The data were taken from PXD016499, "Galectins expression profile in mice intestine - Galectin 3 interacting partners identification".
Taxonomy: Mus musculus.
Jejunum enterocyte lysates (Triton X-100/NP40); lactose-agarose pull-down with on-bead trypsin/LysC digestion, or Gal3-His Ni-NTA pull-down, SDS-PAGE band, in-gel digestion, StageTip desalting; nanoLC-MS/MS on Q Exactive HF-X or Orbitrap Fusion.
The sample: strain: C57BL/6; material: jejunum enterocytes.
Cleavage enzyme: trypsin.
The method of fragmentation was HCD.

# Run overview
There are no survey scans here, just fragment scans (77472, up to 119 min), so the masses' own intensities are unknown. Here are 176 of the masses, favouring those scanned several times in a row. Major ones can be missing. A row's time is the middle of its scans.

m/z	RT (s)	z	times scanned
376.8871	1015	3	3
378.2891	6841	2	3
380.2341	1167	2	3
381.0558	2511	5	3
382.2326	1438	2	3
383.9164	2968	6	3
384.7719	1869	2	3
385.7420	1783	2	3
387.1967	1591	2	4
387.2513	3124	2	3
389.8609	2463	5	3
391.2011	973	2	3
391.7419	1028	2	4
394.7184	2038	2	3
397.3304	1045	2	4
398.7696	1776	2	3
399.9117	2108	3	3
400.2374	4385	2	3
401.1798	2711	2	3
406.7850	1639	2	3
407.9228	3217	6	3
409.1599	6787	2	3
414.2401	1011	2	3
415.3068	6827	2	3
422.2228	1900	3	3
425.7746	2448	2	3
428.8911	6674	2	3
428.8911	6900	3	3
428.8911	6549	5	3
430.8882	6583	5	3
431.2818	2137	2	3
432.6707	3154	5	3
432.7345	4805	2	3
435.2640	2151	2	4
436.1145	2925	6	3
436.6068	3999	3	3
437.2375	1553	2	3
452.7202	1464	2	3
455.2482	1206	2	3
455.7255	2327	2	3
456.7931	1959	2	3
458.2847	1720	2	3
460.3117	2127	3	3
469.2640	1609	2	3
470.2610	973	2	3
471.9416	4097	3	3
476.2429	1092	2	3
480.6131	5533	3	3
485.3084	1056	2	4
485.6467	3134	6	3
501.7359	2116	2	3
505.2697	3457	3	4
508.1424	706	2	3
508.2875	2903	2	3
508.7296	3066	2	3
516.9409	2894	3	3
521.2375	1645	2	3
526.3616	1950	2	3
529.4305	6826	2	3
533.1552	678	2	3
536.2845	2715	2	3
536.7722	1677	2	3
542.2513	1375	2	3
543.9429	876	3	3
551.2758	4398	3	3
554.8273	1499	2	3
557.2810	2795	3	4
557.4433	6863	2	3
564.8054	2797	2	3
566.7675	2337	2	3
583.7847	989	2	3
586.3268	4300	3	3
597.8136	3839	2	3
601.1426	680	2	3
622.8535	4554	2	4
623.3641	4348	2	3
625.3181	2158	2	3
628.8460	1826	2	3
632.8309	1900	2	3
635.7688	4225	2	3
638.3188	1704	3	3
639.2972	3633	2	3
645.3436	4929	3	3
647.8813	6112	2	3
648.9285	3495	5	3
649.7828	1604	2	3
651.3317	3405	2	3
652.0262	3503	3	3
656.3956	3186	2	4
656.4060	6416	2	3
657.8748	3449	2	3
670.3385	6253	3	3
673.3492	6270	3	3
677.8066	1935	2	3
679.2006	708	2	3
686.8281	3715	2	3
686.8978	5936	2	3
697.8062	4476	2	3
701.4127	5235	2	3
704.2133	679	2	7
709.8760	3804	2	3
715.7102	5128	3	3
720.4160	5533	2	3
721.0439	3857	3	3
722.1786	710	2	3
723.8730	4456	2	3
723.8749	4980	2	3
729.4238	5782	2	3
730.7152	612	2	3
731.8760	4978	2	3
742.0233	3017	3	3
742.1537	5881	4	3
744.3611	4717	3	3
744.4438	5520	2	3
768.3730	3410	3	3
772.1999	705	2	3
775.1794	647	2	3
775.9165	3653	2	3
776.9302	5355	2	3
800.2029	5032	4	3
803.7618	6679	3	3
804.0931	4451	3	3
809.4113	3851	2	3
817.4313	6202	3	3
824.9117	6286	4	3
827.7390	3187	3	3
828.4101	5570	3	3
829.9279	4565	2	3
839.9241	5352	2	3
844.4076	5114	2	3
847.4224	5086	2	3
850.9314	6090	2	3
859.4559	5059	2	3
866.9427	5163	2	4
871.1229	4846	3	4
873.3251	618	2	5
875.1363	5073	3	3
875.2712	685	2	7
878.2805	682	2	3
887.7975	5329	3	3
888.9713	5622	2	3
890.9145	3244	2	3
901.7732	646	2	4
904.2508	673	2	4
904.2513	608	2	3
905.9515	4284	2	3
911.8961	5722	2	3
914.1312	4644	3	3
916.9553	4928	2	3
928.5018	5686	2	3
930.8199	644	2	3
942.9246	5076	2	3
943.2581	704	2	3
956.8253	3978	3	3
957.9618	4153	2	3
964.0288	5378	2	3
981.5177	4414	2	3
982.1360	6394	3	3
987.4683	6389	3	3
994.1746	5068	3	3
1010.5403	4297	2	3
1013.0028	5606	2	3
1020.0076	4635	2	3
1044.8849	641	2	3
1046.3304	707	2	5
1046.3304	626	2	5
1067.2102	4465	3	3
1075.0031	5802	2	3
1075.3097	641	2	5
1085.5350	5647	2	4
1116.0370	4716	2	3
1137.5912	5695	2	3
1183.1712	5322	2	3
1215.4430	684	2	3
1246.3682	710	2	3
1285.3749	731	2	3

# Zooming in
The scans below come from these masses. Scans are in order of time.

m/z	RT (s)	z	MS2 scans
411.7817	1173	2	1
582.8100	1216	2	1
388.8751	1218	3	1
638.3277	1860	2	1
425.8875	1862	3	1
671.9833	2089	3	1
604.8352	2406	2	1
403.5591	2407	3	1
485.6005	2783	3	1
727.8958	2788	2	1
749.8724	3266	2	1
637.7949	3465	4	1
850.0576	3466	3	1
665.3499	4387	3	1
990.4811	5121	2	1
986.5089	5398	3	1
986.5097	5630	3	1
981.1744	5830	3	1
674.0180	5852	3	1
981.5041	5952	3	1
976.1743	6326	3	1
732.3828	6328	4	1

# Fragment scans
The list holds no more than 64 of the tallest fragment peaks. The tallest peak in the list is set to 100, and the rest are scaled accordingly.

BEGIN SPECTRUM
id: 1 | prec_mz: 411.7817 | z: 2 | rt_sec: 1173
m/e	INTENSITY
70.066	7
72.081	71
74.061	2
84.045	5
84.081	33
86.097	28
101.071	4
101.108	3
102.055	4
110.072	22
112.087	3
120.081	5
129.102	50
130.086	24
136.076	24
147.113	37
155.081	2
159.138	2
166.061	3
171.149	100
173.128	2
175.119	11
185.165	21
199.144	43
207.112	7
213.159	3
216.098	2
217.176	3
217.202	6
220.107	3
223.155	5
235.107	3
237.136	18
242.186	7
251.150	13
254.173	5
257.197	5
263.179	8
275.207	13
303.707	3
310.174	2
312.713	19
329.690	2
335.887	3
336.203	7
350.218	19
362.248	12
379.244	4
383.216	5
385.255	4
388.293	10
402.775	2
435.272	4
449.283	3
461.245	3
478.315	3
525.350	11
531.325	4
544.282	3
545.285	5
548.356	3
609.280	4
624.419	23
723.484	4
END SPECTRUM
Peak annotations: 147.113 = y_1, 275.207 = y_2, 388.293 = y_3, 525.350 = y_4, 263.179 = y_4^2+, 624.419 = y_5, 312.713 = y_5^2+, 723.484 = y_6, 362.248 = y_6^2+, 199.144 = b_2, 435.272 = b_4, 548.356 = b_5, 129.102 = y_1-H2O, 130.086 = y_1-NH3, 257.197 = y_2-H2O, 171.149 = a_2, 402.775 = prec-H2O^2+, 223.155 = int. HL-CO, 237.136 = int. VH, 242.186 = int. LK, 251.150 = int. HL, 336.203 = int. VVH, 350.218 = int. VHL, 379.244 = int. HLK, 478.315 = int. VHLK, 72.081 = V immonium, 84.081 = K-NH3 immonium, 86.097 = L/I immonium, 101.108 = K immonium, 110.072 = H immonium
Best match: VVVHLKK
Chance of being right: 0.99

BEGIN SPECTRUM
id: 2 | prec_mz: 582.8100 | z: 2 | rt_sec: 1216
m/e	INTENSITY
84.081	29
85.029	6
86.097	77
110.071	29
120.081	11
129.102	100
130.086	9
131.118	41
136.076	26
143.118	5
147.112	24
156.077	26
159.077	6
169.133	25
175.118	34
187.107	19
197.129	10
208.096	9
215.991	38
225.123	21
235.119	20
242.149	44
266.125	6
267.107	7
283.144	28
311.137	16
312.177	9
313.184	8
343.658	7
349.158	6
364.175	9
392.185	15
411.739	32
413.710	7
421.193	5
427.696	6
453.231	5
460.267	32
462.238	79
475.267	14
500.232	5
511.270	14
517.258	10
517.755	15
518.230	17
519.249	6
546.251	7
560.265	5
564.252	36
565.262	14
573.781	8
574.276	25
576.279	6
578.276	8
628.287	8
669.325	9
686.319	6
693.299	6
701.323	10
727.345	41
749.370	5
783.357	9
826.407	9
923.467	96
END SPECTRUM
Peak annotations: 175.118 = y_1, 511.270 = y_4, 727.345 = y_6, 364.175 = y_6^2+, 826.407 = y_7, 413.710 = y_7^2+, 923.467 = y_8, 462.238 = y_8^2+, 242.149 = b_2, 453.231 = y_8-H2O^2+, 517.258 = y_9-H2O^2+, 517.755 = y_9-NH3^2+, 225.123 = b_2-NH3, 86.097 = L/I immonium, 110.071 = H immonium
Best match: IQPVSEHQAR
Chance of being right: 0.99

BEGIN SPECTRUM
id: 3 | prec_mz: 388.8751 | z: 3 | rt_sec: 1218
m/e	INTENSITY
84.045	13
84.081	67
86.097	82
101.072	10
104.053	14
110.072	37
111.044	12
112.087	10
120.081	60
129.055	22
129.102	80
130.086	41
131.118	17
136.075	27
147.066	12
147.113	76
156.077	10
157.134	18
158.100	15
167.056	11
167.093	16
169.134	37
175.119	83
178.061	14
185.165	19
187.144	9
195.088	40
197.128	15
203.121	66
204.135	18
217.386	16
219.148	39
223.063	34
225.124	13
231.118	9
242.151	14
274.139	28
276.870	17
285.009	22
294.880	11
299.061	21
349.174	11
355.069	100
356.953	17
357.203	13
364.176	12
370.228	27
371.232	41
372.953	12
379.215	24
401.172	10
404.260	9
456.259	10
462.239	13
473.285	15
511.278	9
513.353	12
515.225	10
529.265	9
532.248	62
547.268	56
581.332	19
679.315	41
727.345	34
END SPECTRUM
The same neutral mass as scan 2, at another charge and at about the same time. The peaks in common include scan 2's b_2, y_1, y_4, y_6, y_6^2+ and y_8^2+.
Peak annotations: 175.119 = y_1, 511.278 = y_4, 727.345 = y_6, 364.176 = y_6^2+, 462.239 = y_8^2+, 242.151 = b_2, 225.124 = b_2-NH3, 84.045 = E-H2O immonium, 86.097 = L/I immonium, 101.072 = Q immonium, 110.072 = H immonium, 112.087 = R-NH3 immonium
Best match: IQPVSEHQAR
Chance of being right: 0.90

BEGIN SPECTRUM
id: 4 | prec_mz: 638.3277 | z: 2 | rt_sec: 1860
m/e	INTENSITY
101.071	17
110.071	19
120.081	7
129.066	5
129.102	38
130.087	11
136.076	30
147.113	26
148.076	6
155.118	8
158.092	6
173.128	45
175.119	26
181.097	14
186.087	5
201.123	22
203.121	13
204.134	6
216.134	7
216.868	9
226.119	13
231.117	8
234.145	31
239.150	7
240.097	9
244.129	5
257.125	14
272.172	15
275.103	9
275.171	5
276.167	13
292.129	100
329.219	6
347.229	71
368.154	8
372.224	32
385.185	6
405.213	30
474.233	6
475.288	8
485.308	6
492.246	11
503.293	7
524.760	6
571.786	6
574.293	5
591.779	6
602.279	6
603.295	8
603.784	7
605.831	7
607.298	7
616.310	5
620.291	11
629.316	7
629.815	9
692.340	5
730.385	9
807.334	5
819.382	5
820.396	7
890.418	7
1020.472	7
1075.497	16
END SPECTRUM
Peak annotations: 175.119 = y_1, 276.167 = y_2, 503.293 = y_5, 1020.472 = y_9, 158.092 = y_1-NH3, 239.150 = b_2-NH3, 629.316 = prec-H2O^2+, 629.815 = prec-NH3^2+
Best match: VRDLC(cam)EGIGTR
Chance of being right: 0.90

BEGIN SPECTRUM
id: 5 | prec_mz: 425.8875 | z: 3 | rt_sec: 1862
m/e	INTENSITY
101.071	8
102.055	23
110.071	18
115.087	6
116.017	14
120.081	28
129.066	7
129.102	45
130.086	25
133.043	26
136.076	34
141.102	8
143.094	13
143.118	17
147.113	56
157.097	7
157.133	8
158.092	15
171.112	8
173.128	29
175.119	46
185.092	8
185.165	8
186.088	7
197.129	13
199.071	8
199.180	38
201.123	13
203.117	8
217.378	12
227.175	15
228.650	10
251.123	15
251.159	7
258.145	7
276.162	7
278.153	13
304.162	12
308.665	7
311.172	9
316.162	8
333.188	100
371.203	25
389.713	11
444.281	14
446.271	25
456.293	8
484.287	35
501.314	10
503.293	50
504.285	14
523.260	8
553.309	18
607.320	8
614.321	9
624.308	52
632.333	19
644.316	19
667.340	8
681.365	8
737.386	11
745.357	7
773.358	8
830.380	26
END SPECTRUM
Same neutral mass as scan 4, in a different charge state and at about the same time. Recurring here: that scan's y_1, y_2 and y_5.
Peak annotations: 175.119 = y_1, 276.162 = y_2, 333.188 = y_3, 446.271 = y_4, 503.293 = y_5, 632.333 = y_6, 371.203 = b_3, 484.287 = b_4, 644.316 = b_5, 773.358 = b_6, 830.380 = b_7, 158.092 = y_1-NH3, 316.162 = y_3-NH3, 614.321 = y_6-H2O, 120.081 = b_2-NH3^2+, 456.293 = a_4, 102.055 = E immonium, 133.043 = C(cam) immonium
Best match: VRDLC(cam)EGIGTR
Chance of being right: 0.99

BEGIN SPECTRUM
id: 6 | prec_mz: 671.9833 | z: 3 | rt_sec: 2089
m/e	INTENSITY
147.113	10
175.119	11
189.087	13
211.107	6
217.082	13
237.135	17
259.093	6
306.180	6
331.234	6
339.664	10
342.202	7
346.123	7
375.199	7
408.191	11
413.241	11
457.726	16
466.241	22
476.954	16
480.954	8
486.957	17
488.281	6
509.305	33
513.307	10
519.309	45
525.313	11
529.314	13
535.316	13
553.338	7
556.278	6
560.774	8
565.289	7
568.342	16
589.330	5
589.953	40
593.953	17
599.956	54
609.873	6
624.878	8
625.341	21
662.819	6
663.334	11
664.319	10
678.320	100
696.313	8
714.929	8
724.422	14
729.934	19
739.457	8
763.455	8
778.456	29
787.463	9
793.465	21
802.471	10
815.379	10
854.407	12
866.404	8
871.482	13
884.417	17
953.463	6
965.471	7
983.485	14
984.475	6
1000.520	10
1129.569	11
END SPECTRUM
Peak annotations: 175.119 = y_1, 678.320 = y_5, 339.664 = y_5^2+, 815.379 = y_6, 408.191 = y_6^2+, 884.417 = b_7, 866.404 = b_7-H2O
Best match: SC(cam)VRAYFSDLHETLC(cam)R
Chance of being right: 0.90

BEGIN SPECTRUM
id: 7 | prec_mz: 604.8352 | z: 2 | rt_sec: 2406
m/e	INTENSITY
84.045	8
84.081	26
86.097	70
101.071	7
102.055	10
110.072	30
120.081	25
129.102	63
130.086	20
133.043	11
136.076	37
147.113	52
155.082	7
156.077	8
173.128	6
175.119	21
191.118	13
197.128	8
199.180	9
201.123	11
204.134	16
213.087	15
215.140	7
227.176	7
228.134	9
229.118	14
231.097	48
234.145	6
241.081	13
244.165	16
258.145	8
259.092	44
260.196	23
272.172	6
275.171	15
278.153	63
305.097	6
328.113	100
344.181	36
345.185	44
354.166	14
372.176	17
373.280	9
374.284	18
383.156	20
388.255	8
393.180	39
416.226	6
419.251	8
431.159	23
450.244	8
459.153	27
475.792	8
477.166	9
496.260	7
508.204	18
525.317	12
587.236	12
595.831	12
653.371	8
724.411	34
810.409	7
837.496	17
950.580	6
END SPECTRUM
Peak annotations: 147.113 = y_1, 204.134 = y_2, 275.171 = y_3, 388.255 = y_4, 525.317 = y_5, 653.371 = y_6, 724.411 = y_7, 837.496 = y_8, 419.251 = y_8^2+, 950.580 = y_9, 475.792 = y_9^2+, 259.092 = b_2, 372.176 = b_3, 129.102 = y_1-H2O, 130.086 = y_1-NH3, 258.145 = y_3-NH3, 241.081 = b_2-H2O, 354.166 = b_3-H2O, 102.055 = a_1, 231.097 = a_2, 344.181 = a_3, 595.831 = prec-H2O^2+, 450.244 = int. LAQH, 84.045 = E-H2O immonium, 84.081 = K-NH3 immonium, 86.097 = L/I immonium, 101.071 = Q immonium, 110.072 = H immonium
Best match: EELLAQHLAGK
Chance of being right: 0.99

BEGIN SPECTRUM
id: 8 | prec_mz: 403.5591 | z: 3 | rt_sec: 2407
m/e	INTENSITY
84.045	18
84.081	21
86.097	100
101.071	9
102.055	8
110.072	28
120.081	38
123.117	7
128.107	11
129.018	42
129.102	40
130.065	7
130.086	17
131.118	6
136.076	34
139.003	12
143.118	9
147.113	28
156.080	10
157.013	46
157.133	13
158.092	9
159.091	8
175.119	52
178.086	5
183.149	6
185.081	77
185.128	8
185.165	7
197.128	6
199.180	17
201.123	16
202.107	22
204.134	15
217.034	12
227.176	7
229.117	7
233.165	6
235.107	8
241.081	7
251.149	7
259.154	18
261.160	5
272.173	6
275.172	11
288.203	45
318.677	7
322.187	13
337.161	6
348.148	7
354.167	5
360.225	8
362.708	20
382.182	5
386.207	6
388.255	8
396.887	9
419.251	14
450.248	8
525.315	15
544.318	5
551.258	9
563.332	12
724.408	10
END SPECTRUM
The same neutral mass as scan 7, in a different charge state and at about the same time. Shared peaks include scan 7's y_1, y_2, y_3, y_4, y_5, y_7 and y_8^2+.
Peak annotations: 147.113 = y_1, 204.134 = y_2, 275.172 = y_3, 388.255 = y_4, 525.315 = y_5, 724.408 = y_7, 362.708 = y_7^2+, 419.251 = y_8^2+, 129.102 = y_1-H2O, 130.086 = y_1-NH3, 318.677 = y_6-NH3^2+, 241.081 = b_2-H2O, 354.167 = b_3-H2O, 102.055 = a_1, 322.187 = int. HLA, 337.161 = int. AQH, 450.248 = int. LAQH, 84.045 = E-H2O immonium, 84.081 = K-NH3 immonium, 86.097 = L/I immonium, 101.071 = Q immonium, 110.072 = H immonium
Best match: EELLAQHLAGK
Chance of being right: 0.99

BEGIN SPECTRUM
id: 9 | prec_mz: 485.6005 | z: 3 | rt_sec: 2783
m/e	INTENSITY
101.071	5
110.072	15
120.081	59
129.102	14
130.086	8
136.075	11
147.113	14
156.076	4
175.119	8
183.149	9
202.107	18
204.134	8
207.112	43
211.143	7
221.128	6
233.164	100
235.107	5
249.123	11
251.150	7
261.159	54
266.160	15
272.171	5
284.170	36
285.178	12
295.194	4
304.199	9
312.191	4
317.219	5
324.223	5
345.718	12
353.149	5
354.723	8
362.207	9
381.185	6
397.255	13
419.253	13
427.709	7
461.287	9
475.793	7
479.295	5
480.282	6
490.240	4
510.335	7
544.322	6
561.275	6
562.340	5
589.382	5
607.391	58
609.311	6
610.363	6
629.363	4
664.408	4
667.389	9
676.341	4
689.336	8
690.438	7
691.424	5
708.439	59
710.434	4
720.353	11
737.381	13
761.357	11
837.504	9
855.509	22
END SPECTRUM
Peak annotations: 175.119 = y_1, 272.171 = y_2, 610.363 = y_5, 667.389 = y_6, 490.240 = b_4, 561.275 = b_5, 689.336 = b_6, 101.071 = Q immonium, 120.081 = F immonium
Best match: RFDAAQVGPQIPR
Chance of being right: 0.90

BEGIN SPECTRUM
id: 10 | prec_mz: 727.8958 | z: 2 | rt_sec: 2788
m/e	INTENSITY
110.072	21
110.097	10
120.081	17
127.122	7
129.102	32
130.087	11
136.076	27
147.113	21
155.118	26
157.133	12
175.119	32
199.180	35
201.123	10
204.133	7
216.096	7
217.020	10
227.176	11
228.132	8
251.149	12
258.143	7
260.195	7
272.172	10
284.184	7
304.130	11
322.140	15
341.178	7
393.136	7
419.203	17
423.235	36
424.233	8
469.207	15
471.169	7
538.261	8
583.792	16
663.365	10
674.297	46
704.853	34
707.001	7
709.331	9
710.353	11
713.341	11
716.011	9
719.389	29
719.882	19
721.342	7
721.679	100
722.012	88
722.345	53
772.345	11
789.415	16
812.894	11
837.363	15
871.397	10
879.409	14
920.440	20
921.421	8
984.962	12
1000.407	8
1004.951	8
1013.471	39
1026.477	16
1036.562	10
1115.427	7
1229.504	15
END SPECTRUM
Peak annotations: 175.119 = y_1, 272.172 = y_2, 419.203 = b_3, 583.792 = b_11-NH3^2+, 719.389 = prec-NH3^2+, 120.081 = F immonium
Best match: RFDAAQVGPQIPR
Chance of being right: 0.90

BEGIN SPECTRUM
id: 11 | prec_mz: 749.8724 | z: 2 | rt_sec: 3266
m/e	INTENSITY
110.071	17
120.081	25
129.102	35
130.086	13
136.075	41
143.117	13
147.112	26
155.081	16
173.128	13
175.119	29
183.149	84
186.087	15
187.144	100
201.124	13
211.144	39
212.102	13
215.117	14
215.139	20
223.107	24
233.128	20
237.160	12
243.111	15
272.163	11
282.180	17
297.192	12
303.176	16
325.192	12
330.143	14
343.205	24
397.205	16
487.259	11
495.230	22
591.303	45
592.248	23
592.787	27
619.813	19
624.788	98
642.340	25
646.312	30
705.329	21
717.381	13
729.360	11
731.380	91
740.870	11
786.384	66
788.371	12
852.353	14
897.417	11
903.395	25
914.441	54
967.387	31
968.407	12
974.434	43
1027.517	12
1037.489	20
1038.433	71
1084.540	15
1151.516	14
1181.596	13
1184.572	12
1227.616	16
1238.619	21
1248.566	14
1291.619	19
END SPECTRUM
Peak annotations: 175.119 = y_1, 343.205 = y_3, 487.259 = y_5, 729.360 = y_8, 786.384 = y_9, 914.441 = y_10, 1027.517 = y_11, 1084.540 = y_12, 1181.596 = y_13, 591.303 = y_13^2+, 1238.619 = y_14, 619.813 = y_14^2+, 897.417 = y_10-NH3, 243.111 = b_2-H2O, 233.128 = a_2, 740.870 = prec-H2O^2+, 212.102 = int. GPG, 120.081 = F immonium
Best match: (ac)-AFGPGLQGGNAGSPAR
Chance of being right: 0.70
Next best: another sequence or form [0.30]

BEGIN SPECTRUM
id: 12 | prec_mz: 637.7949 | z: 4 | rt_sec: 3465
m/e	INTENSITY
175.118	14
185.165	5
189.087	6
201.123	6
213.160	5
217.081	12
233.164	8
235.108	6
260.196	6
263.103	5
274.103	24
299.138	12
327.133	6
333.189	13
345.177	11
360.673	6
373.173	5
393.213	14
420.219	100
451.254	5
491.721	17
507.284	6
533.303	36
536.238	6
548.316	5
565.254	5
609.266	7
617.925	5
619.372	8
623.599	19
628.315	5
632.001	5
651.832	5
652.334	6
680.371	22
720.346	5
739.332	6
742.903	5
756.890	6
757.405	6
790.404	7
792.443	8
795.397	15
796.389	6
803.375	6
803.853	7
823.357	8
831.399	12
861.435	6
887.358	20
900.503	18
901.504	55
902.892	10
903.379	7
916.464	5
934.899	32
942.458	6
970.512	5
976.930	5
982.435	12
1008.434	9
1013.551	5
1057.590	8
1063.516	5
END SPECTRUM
Peak annotations: 175.118 = y_1, 333.189 = y_3, 420.219 = y_4, 533.303 = y_5, 680.371 = y_6, 795.397 = y_7, 942.458 = y_8, 831.399 = y_14^2+, 609.266 = b_5, 887.358 = b_7, 739.332 = b_12^2+, 803.853 = b_13^2+, 536.238 = b_13^3+, 934.899 = b_15^2+, 623.599 = b_15^3+, 1008.434 = b_16^2+, 823.357 = b_7-CH4SO, 201.123 = int. IS, 235.108 = int. DF-CO, 263.103 = int. DF, 720.346 = int. PARHEE
Best match: KAM(ox)DFYDPARHEEFDFISGTR
Chance of being right: 0.99

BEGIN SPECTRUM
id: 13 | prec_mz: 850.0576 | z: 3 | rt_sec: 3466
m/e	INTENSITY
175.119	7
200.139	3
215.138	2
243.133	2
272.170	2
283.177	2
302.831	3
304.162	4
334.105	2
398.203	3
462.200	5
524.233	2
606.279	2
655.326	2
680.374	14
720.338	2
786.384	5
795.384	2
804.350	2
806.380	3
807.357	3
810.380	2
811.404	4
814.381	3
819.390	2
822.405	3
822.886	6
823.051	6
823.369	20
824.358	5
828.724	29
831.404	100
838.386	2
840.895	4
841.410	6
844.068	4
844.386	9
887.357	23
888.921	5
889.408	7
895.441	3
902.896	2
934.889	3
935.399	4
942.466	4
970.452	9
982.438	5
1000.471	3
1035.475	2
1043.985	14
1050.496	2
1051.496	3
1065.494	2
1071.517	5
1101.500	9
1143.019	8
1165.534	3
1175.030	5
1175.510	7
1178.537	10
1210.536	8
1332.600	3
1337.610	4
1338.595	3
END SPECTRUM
The same neutral mass as scan 12, at another charge and at about the same time. The peaks in common include scan 12's b_7, b_15^2+, y_1, y_6, y_8 and y_14^2+.
Peak annotations: 175.119 = y_1, 680.374 = y_6, 398.203 = y_7^2+, 942.466 = y_8, 1071.517 = y_9, 1337.610 = y_11, 831.404 = y_14^2+, 888.921 = y_15^2+, 970.452 = y_16^2+, 1043.985 = y_17^2+, 1101.500 = y_18^2+, 1175.030 = y_19^2+, 1210.536 = y_20^2+, 807.357 = y_20^3+, 200.139 = b_2, 462.200 = b_4, 887.357 = b_7, 606.279 = b_10^2+, 934.889 = b_15^2+, 822.405 = y_14-H2O^2+, 822.886 = y_14-NH3^2+, 1035.475 = y_17-NH3^2+, 1143.019 = y_19-CH4SO^2+, 283.177 = b_3-CH4SO, 1178.537 = b_20-H2O^2+, 828.724 = prec-CH4SO^3+, 844.386 = prec-NH3^3+, 334.105 = int. AM(ox)D, 720.338 = int. PARHEE
Best match: KAM(ox)DFYDPARHEEFDFISGTR
Chance of being right: 0.99

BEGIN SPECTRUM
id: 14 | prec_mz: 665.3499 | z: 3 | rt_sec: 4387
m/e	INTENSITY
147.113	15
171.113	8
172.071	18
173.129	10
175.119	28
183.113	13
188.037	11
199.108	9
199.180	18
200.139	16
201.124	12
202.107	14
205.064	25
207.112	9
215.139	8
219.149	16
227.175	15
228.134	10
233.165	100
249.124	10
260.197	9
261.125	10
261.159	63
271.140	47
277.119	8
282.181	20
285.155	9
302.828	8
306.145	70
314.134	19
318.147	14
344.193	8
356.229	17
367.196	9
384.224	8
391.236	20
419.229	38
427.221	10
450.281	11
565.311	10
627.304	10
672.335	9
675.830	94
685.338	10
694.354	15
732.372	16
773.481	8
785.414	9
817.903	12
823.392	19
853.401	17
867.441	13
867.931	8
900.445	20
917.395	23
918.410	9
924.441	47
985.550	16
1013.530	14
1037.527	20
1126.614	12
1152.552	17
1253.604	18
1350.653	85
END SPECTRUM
Peak annotations: 175.119 = y_1, 450.281 = y_3, 565.311 = y_4, 694.354 = y_5, 823.392 = y_6, 924.441 = y_7, 1037.527 = y_8, 1152.552 = y_9, 1253.604 = y_10, 627.304 = y_10^2+, 1350.653 = y_11, 675.830 = y_11^2+, 732.372 = y_12^2+, 817.903 = y_14^2+, 867.441 = y_15^2+, 261.159 = b_2, 233.165 = a_2, 171.113 = int. PT-CO, 172.071 = int. GN, 199.108 = int. PT, 200.139 = int. NL-CO, 215.139 = int. IT, 228.134 = int. NL, 271.140 = int. VGN, 285.155 = int. GNL, 314.134 = int. PTD, 384.224 = int. VGNL, 427.221 = int. LPTD
Best match: LFVGNLPTDITEEDFKR
Chance of being right: 0.90

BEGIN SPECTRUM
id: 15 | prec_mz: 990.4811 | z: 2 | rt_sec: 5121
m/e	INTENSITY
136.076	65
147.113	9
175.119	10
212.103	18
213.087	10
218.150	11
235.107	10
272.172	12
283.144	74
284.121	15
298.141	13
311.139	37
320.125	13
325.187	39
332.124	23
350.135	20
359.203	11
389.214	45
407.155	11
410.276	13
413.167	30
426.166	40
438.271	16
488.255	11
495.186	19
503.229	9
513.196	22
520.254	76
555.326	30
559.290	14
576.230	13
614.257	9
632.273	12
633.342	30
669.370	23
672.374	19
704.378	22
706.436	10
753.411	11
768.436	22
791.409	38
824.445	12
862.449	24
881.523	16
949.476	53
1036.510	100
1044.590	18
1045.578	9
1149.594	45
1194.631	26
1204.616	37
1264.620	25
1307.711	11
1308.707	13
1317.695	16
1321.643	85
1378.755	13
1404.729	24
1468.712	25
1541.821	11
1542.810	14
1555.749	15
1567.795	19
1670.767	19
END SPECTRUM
Peak annotations: 175.119 = y_1, 272.172 = y_2, 359.203 = y_3, 555.326 = y_5, 669.370 = y_6, 768.436 = y_7, 881.523 = y_8, 1044.590 = y_9, 1204.616 = y_10, 1317.695 = y_11, 1404.729 = y_12, 1567.795 = y_13, 213.087 = b_2, 284.121 = b_3, 413.167 = b_4, 576.230 = b_5, 298.141 = int. PAE, 136.076 = Y immonium
Best match: DPAEYSLC(cam)YIVNPVSPR
Chance of being right: 0.99

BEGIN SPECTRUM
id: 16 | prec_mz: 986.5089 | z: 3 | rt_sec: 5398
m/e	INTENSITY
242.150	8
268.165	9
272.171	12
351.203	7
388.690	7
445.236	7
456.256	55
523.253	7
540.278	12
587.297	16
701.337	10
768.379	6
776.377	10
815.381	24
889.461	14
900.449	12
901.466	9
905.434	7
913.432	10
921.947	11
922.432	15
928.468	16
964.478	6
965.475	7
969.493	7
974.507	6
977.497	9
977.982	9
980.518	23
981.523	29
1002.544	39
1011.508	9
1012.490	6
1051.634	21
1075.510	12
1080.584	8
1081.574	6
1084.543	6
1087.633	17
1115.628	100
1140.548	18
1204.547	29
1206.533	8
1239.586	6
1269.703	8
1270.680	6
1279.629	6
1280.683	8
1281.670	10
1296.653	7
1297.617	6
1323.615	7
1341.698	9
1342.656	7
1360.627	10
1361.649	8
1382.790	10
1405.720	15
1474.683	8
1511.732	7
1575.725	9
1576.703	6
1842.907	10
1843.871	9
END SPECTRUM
Peak annotations: 272.171 = y_2, 456.256 = y_4, 587.297 = y_5, 701.337 = y_6, 815.381 = y_7, 928.468 = y_8, 1075.510 = y_9, 1204.547 = y_10, 1360.627 = y_12, 1474.683 = y_13, 1575.725 = y_14, 921.947 = y_17^2+, 776.377 = b_6, 388.690 = b_6^2+, 889.461 = b_7, 445.236 = b_7^2+, 1002.544 = b_8, 1115.628 = b_9, 1269.703 = b_11, 1382.790 = b_12, 1011.508 = y_9-CH4SO, 1140.548 = y_10-CH4SO, 1511.732 = y_14-CH4SO, 913.432 = y_17-NH3^2+, 969.493 = y_18-H2O^2+, 1342.656 = y_24-H2O^2+, 1051.634 = b_9-CH4SO, 1087.633 = a_9, 268.165 = int. IPG, 540.278 = int. PGITNG
Best match: RVPFM(ox)ELIIPGITNGVEM(ox)LNNMPSPR
Chance of being right: 0.99

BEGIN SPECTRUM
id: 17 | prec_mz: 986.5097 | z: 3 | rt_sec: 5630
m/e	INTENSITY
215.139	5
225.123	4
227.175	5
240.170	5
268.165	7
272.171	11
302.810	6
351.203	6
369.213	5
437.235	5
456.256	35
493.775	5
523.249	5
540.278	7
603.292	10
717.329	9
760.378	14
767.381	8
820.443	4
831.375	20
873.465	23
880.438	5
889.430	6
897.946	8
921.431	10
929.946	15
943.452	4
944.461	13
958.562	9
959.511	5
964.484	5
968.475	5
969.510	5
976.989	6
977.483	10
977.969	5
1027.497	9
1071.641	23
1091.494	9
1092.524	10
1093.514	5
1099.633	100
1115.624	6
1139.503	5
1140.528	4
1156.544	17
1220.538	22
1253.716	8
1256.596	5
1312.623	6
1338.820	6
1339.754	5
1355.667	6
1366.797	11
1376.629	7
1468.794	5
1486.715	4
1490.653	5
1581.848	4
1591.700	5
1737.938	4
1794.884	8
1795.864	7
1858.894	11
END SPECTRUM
Peak annotations: 272.171 = y_2, 456.256 = y_4, 603.292 = y_5, 717.329 = y_6, 831.375 = y_7, 944.461 = y_8, 1091.494 = y_9, 1220.538 = y_10, 1376.629 = y_12, 1490.653 = y_13, 1591.700 = y_14, 1858.894 = y_17, 929.946 = y_17^2+, 760.378 = b_6, 873.465 = b_7, 437.235 = b_7^2+, 493.775 = b_8^2+, 1099.633 = b_9, 1253.716 = b_11, 1366.797 = b_12, 767.381 = y_7-CH4SO, 1027.497 = y_9-CH4SO, 1156.544 = y_10-CH4SO, 1312.623 = y_12-CH4SO, 1794.884 = y_17-CH4SO, 897.946 = y_17-CH4SO^2+, 921.431 = y_17-NH3^2+, 977.483 = y_18-H2O^2+, 977.969 = y_18-NH3^2+, 969.510 = b_8-NH3, 1071.641 = a_9, 215.139 = int. IT, 227.175 = int. LI, 268.165 = int. IPG, 369.213 = int. PGIT, 540.278 = int. PGITNG
Best match: RVPFMELIIPGITNGVEM(ox)LNNM(ox)PSPR
Chance of being right: 0.99

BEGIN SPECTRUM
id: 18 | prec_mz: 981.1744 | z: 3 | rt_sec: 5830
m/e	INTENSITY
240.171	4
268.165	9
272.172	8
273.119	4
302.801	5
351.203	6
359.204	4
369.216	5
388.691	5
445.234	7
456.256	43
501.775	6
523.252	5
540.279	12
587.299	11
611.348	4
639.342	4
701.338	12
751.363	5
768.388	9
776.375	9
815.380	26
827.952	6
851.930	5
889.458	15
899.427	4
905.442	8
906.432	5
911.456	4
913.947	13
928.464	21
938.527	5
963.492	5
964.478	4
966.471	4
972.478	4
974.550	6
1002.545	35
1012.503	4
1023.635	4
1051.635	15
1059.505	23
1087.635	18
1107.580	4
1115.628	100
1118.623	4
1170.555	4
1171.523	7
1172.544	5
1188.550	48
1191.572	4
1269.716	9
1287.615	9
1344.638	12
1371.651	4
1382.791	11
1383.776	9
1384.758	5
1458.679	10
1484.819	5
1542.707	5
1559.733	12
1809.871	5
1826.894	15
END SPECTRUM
Compared with scan 16, the neutral mass is about 16.00 Da lighter. The peaks in common include that scan's b_9, b_12, y_2, y_4, y_5, y_6, y_7 and y_8. Moved by the same mass: that scan's y_9 to 1059.505, y_10 to 1188.550, y_12 to 1344.638, y_13 to 1458.679, y_14 to 1559.733.
Peak annotations: 272.172 = y_2, 359.204 = y_3, 456.256 = y_4, 587.299 = y_5, 701.338 = y_6, 815.380 = y_7, 928.464 = y_8, 1059.505 = y_9, 1188.550 = y_10, 1287.615 = y_11, 1344.638 = y_12, 1458.679 = y_13, 1559.733 = y_14, 1826.894 = y_17, 913.947 = y_17^2+, 776.375 = b_6, 388.691 = b_6^2+, 889.458 = b_7, 445.234 = b_7^2+, 1002.545 = b_8, 501.775 = b_8^2+, 1115.628 = b_9, 1382.791 = b_12, 827.952 = b_15^2+, 1171.523 = y_10-NH3, 1542.707 = y_14-NH3, 1809.871 = y_17-NH3, 905.442 = y_17-NH3^2+, 1051.635 = b_9-CH4SO, 974.550 = a_8, 1087.635 = a_9, 268.165 = int. IPG, 273.119 = int. TNG, 369.216 = int. PGIT, 540.279 = int. PGITNG
Best match: RVPFM(ox)ELIIPGITNGVEMLNNMPSPR
Chance of being right: 0.99

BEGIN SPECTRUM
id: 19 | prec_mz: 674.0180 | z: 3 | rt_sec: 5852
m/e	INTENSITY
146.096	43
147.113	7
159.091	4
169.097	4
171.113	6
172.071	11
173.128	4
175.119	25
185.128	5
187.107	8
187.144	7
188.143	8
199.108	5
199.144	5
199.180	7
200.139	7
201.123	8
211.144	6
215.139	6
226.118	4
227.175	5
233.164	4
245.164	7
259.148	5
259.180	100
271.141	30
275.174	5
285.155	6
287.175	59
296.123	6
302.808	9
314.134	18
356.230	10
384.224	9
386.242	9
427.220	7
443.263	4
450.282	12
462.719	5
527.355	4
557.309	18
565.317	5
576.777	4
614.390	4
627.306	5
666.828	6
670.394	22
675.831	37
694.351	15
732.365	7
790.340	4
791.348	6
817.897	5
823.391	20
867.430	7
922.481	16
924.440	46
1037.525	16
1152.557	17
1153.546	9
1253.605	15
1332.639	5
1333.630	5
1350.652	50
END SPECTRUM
Compared with scan 14, the neutral mass is about 26.00 Da heavier. Shared peaks include that scan's y_9, y_10, y_10^2+, y_11, y_11^2+, y_12^2+, y_14^2+ and y_15^2+.
Peak annotations: 175.119 = y_1, 450.282 = y_3, 565.317 = y_4, 694.351 = y_5, 823.391 = y_6, 924.440 = y_7, 462.719 = y_7^2+, 1037.525 = y_8, 1152.557 = y_9, 576.777 = y_9^2+, 1253.605 = y_10, 627.306 = y_10^2+, 1350.652 = y_11, 675.831 = y_11^2+, 732.365 = y_12^2+, 817.897 = y_14^2+, 867.430 = y_15^2+, 287.175 = b_2, 386.242 = b_3, 443.263 = b_4, 557.309 = b_5, 670.394 = b_6, 1332.639 = y_11-H2O, 1333.630 = y_11-NH3, 666.828 = y_11-H2O^2+, 259.180 = a_2, 171.113 = int. PT-CO, 172.071 = int. GN, 187.144 = int. IT-CO, 199.108 = int. PT, 211.144 = int. LP, 215.139 = int. IT, 271.141 = int. VGN, 285.155 = int. GNL, 296.123 = int. PTD-H2O, 314.134 = int. PTD, 384.224 = int. VGNL, 427.220 = int. LPTD
Best match: (+26)-LFVGNLPTDITEEDFKR
Chance of being right: 0.85
Next best: another sequence or form [0.15]

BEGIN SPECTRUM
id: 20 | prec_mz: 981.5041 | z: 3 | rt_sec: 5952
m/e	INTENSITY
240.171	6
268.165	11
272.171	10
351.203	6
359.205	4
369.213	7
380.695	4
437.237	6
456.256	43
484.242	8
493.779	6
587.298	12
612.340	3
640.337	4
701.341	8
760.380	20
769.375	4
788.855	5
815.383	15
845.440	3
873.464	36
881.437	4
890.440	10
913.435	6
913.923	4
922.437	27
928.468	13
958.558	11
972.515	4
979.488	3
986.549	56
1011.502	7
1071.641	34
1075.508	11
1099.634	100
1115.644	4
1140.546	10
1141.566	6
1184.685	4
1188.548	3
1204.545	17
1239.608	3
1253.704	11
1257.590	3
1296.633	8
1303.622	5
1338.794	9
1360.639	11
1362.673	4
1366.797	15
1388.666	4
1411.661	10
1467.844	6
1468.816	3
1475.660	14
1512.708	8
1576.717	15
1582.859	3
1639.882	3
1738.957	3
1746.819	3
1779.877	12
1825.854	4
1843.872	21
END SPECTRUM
Compared with scan 18, the neutral mass is about 0.99 Da heavier. The peaks in common include scan 18's y_2, y_3, y_4, y_5, y_6, y_7 and y_8.
Peak annotations: 272.171 = y_2, 359.205 = y_3, 456.256 = y_4, 587.298 = y_5, 701.341 = y_6, 815.383 = y_7, 928.468 = y_8, 1075.508 = y_9, 1204.545 = y_10, 1303.622 = y_11, 1360.639 = y_12, 1475.660 = y_13, 1576.717 = y_14, 788.855 = y_14^2+, 1746.819 = y_16, 1843.872 = y_17, 922.437 = y_17^2+, 760.380 = b_6, 380.695 = b_6^2+, 873.464 = b_7, 437.237 = b_7^2+, 986.549 = b_8, 493.779 = b_8^2+, 1099.634 = b_9, 1253.704 = b_11, 1366.797 = b_12, 1467.844 = b_13, 1582.859 = b_14, 1639.882 = b_15, 1738.957 = b_16, 1011.502 = y_9-CH4SO, 1140.546 = y_10-CH4SO, 1239.608 = y_11-CH4SO, 1296.633 = y_12-CH4SO, 1411.661 = y_13-CH4SO, 1512.708 = y_14-CH4SO, 1779.877 = y_17-CH4SO, 1825.854 = y_17-H2O, 890.440 = y_17-CH4SO^2+, 913.435 = y_17-H2O^2+, 913.923 = y_17-NH3^2+, 958.558 = a_8, 1071.641 = a_9, 1338.794 = a_12, 268.165 = int. IPG, 369.213 = int. PGIT, 484.242 = int. PGITN(deam)
Best match: RVPFMELIIPGITN(deam)GVEM(ox)LNNMPSPR
Chance of being right: 0.99

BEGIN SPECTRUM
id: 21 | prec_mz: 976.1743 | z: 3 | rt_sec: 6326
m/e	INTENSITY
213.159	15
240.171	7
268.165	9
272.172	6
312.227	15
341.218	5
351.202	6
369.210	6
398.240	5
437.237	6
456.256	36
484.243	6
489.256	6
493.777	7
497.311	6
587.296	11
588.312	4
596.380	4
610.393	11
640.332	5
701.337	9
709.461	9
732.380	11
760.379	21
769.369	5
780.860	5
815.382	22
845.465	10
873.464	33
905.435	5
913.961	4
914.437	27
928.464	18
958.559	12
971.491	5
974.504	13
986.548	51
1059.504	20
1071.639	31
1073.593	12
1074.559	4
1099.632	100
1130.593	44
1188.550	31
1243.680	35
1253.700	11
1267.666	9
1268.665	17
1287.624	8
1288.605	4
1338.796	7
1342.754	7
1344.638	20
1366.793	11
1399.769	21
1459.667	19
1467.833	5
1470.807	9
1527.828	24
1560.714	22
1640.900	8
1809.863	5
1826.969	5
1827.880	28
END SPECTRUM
Relative to scan 20, the neutral mass is about 15.99 Da lighter. Shared peaks include that scan's b_12, b_13, y_2, y_4, y_5, y_6, y_7 and y_8. Moved by the same mass: scan 20's y_9 to 1059.504, y_10 to 1188.550, y_11 to 1287.624, y_12 to 1344.638, y_13 to 1459.667.
Peak annotations: 272.172 = y_2, 456.256 = y_4, 587.296 = y_5, 701.337 = y_6, 815.382 = y_7, 928.464 = y_8, 1059.504 = y_9, 1188.550 = y_10, 1287.624 = y_11, 1344.638 = y_12, 1459.667 = y_13, 1560.714 = y_14, 780.860 = y_14^2+, 1827.880 = y_17, 914.437 = y_17^2+, 760.379 = b_6, 873.464 = b_7, 437.237 = b_7^2+, 986.548 = b_8, 493.777 = b_8^2+, 1099.632 = b_9, 1253.700 = b_11, 1366.793 = b_12, 1467.833 = b_13, 1809.863 = y_17-H2O, 905.435 = y_17-H2O^2+, 732.380 = a_6, 845.465 = a_7, 958.559 = a_8, 1071.639 = a_9, 1338.796 = a_12, 268.165 = int. IPG, 369.210 = int. PGIT, 484.243 = int. PGITN(deam)
Best match: RVPFMELIIPGITN(deam)GVEMLNNMPSPR
Chance of being right: 0.99

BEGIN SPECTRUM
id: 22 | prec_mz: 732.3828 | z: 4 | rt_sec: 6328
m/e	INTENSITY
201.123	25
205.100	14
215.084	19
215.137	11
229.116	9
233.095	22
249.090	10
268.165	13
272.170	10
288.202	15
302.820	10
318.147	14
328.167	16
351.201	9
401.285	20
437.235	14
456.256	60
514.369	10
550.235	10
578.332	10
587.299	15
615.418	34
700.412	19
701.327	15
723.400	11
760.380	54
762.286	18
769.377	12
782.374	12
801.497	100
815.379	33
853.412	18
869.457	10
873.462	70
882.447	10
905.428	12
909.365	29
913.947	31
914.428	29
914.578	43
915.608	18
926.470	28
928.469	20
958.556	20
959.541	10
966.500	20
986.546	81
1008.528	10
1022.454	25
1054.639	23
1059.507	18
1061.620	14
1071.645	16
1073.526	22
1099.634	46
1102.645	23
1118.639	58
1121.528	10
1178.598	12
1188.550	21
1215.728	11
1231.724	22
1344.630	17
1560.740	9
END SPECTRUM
Same neutral mass as scan 21, in a different charge state and at about the same time. Shared peaks include scan 21's y_5, y_6, y_7, y_8, y_9, y_10, y_12 and y_17^2+.
Peak annotations: 272.170 = y_2, 456.256 = y_4, 587.299 = y_5, 701.327 = y_6, 815.379 = y_7, 928.469 = y_8, 1059.507 = y_9, 1188.550 = y_10, 1344.630 = y_12, 914.428 = y_17^2+, 760.380 = b_6, 873.462 = b_7, 437.235 = b_7^2+, 986.546 = b_8, 1099.634 = b_9, 905.428 = y_17-H2O^2+, 958.556 = a_8, 268.165 = int. IPG
Best match: RVPFMELIIPGITN(deam)GVEMLNNMPSPR
Chance of being right: 0.60
Next best: RVPFMELIIPGITNGVEMLNNMPSPR at M+1 [0.35]
The 1 Da shift has two readings: isotope or deamidation.

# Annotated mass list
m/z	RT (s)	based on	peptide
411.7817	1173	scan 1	VVVHLKK
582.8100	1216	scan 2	IQPVSEHQAR
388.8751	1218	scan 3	IQPVSEHQAR
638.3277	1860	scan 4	VRDLC(cam)EGIGTR
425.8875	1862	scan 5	VRDLC(cam)EGIGTR
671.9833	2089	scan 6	SC(cam)VRAYFSDLHETLC(cam)R
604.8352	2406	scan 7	EELLAQHLAGK
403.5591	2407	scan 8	EELLAQHLAGK
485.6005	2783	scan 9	RFDAAQVGPQIPR
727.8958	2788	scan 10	RFDAAQVGPQIPR
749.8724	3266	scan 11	(ac)-AFGPGLQGGNAGSPAR (uncertain)
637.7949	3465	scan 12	KAM(ox)DFYDPARHEEFDFISGTR
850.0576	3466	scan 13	KAM(ox)DFYDPARHEEFDFISGTR
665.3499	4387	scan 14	LFVGNLPTDITEEDFKR
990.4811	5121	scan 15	DPAEYSLC(cam)YIVNPVSPR
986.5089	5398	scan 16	RVPFM(ox)ELIIPGITNGVEM(ox)LNNMPSPR
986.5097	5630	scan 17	RVPFMELIIPGITNGVEM(ox)LNNM(ox)PSPR
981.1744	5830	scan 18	RVPFM(ox)ELIIPGITNGVEMLNNMPSPR
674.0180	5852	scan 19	(+26)-LFVGNLPTDITEEDFKR
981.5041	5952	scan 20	RVPFMELIIPGITN(deam)GVEM(ox)LNNMPSPR
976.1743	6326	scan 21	RVPFMELIIPGITN(deam)GVEMLNNMPSPR
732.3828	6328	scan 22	RVPFMELIIPGITN(deam)GVEMLNNMPSPR (uncertain)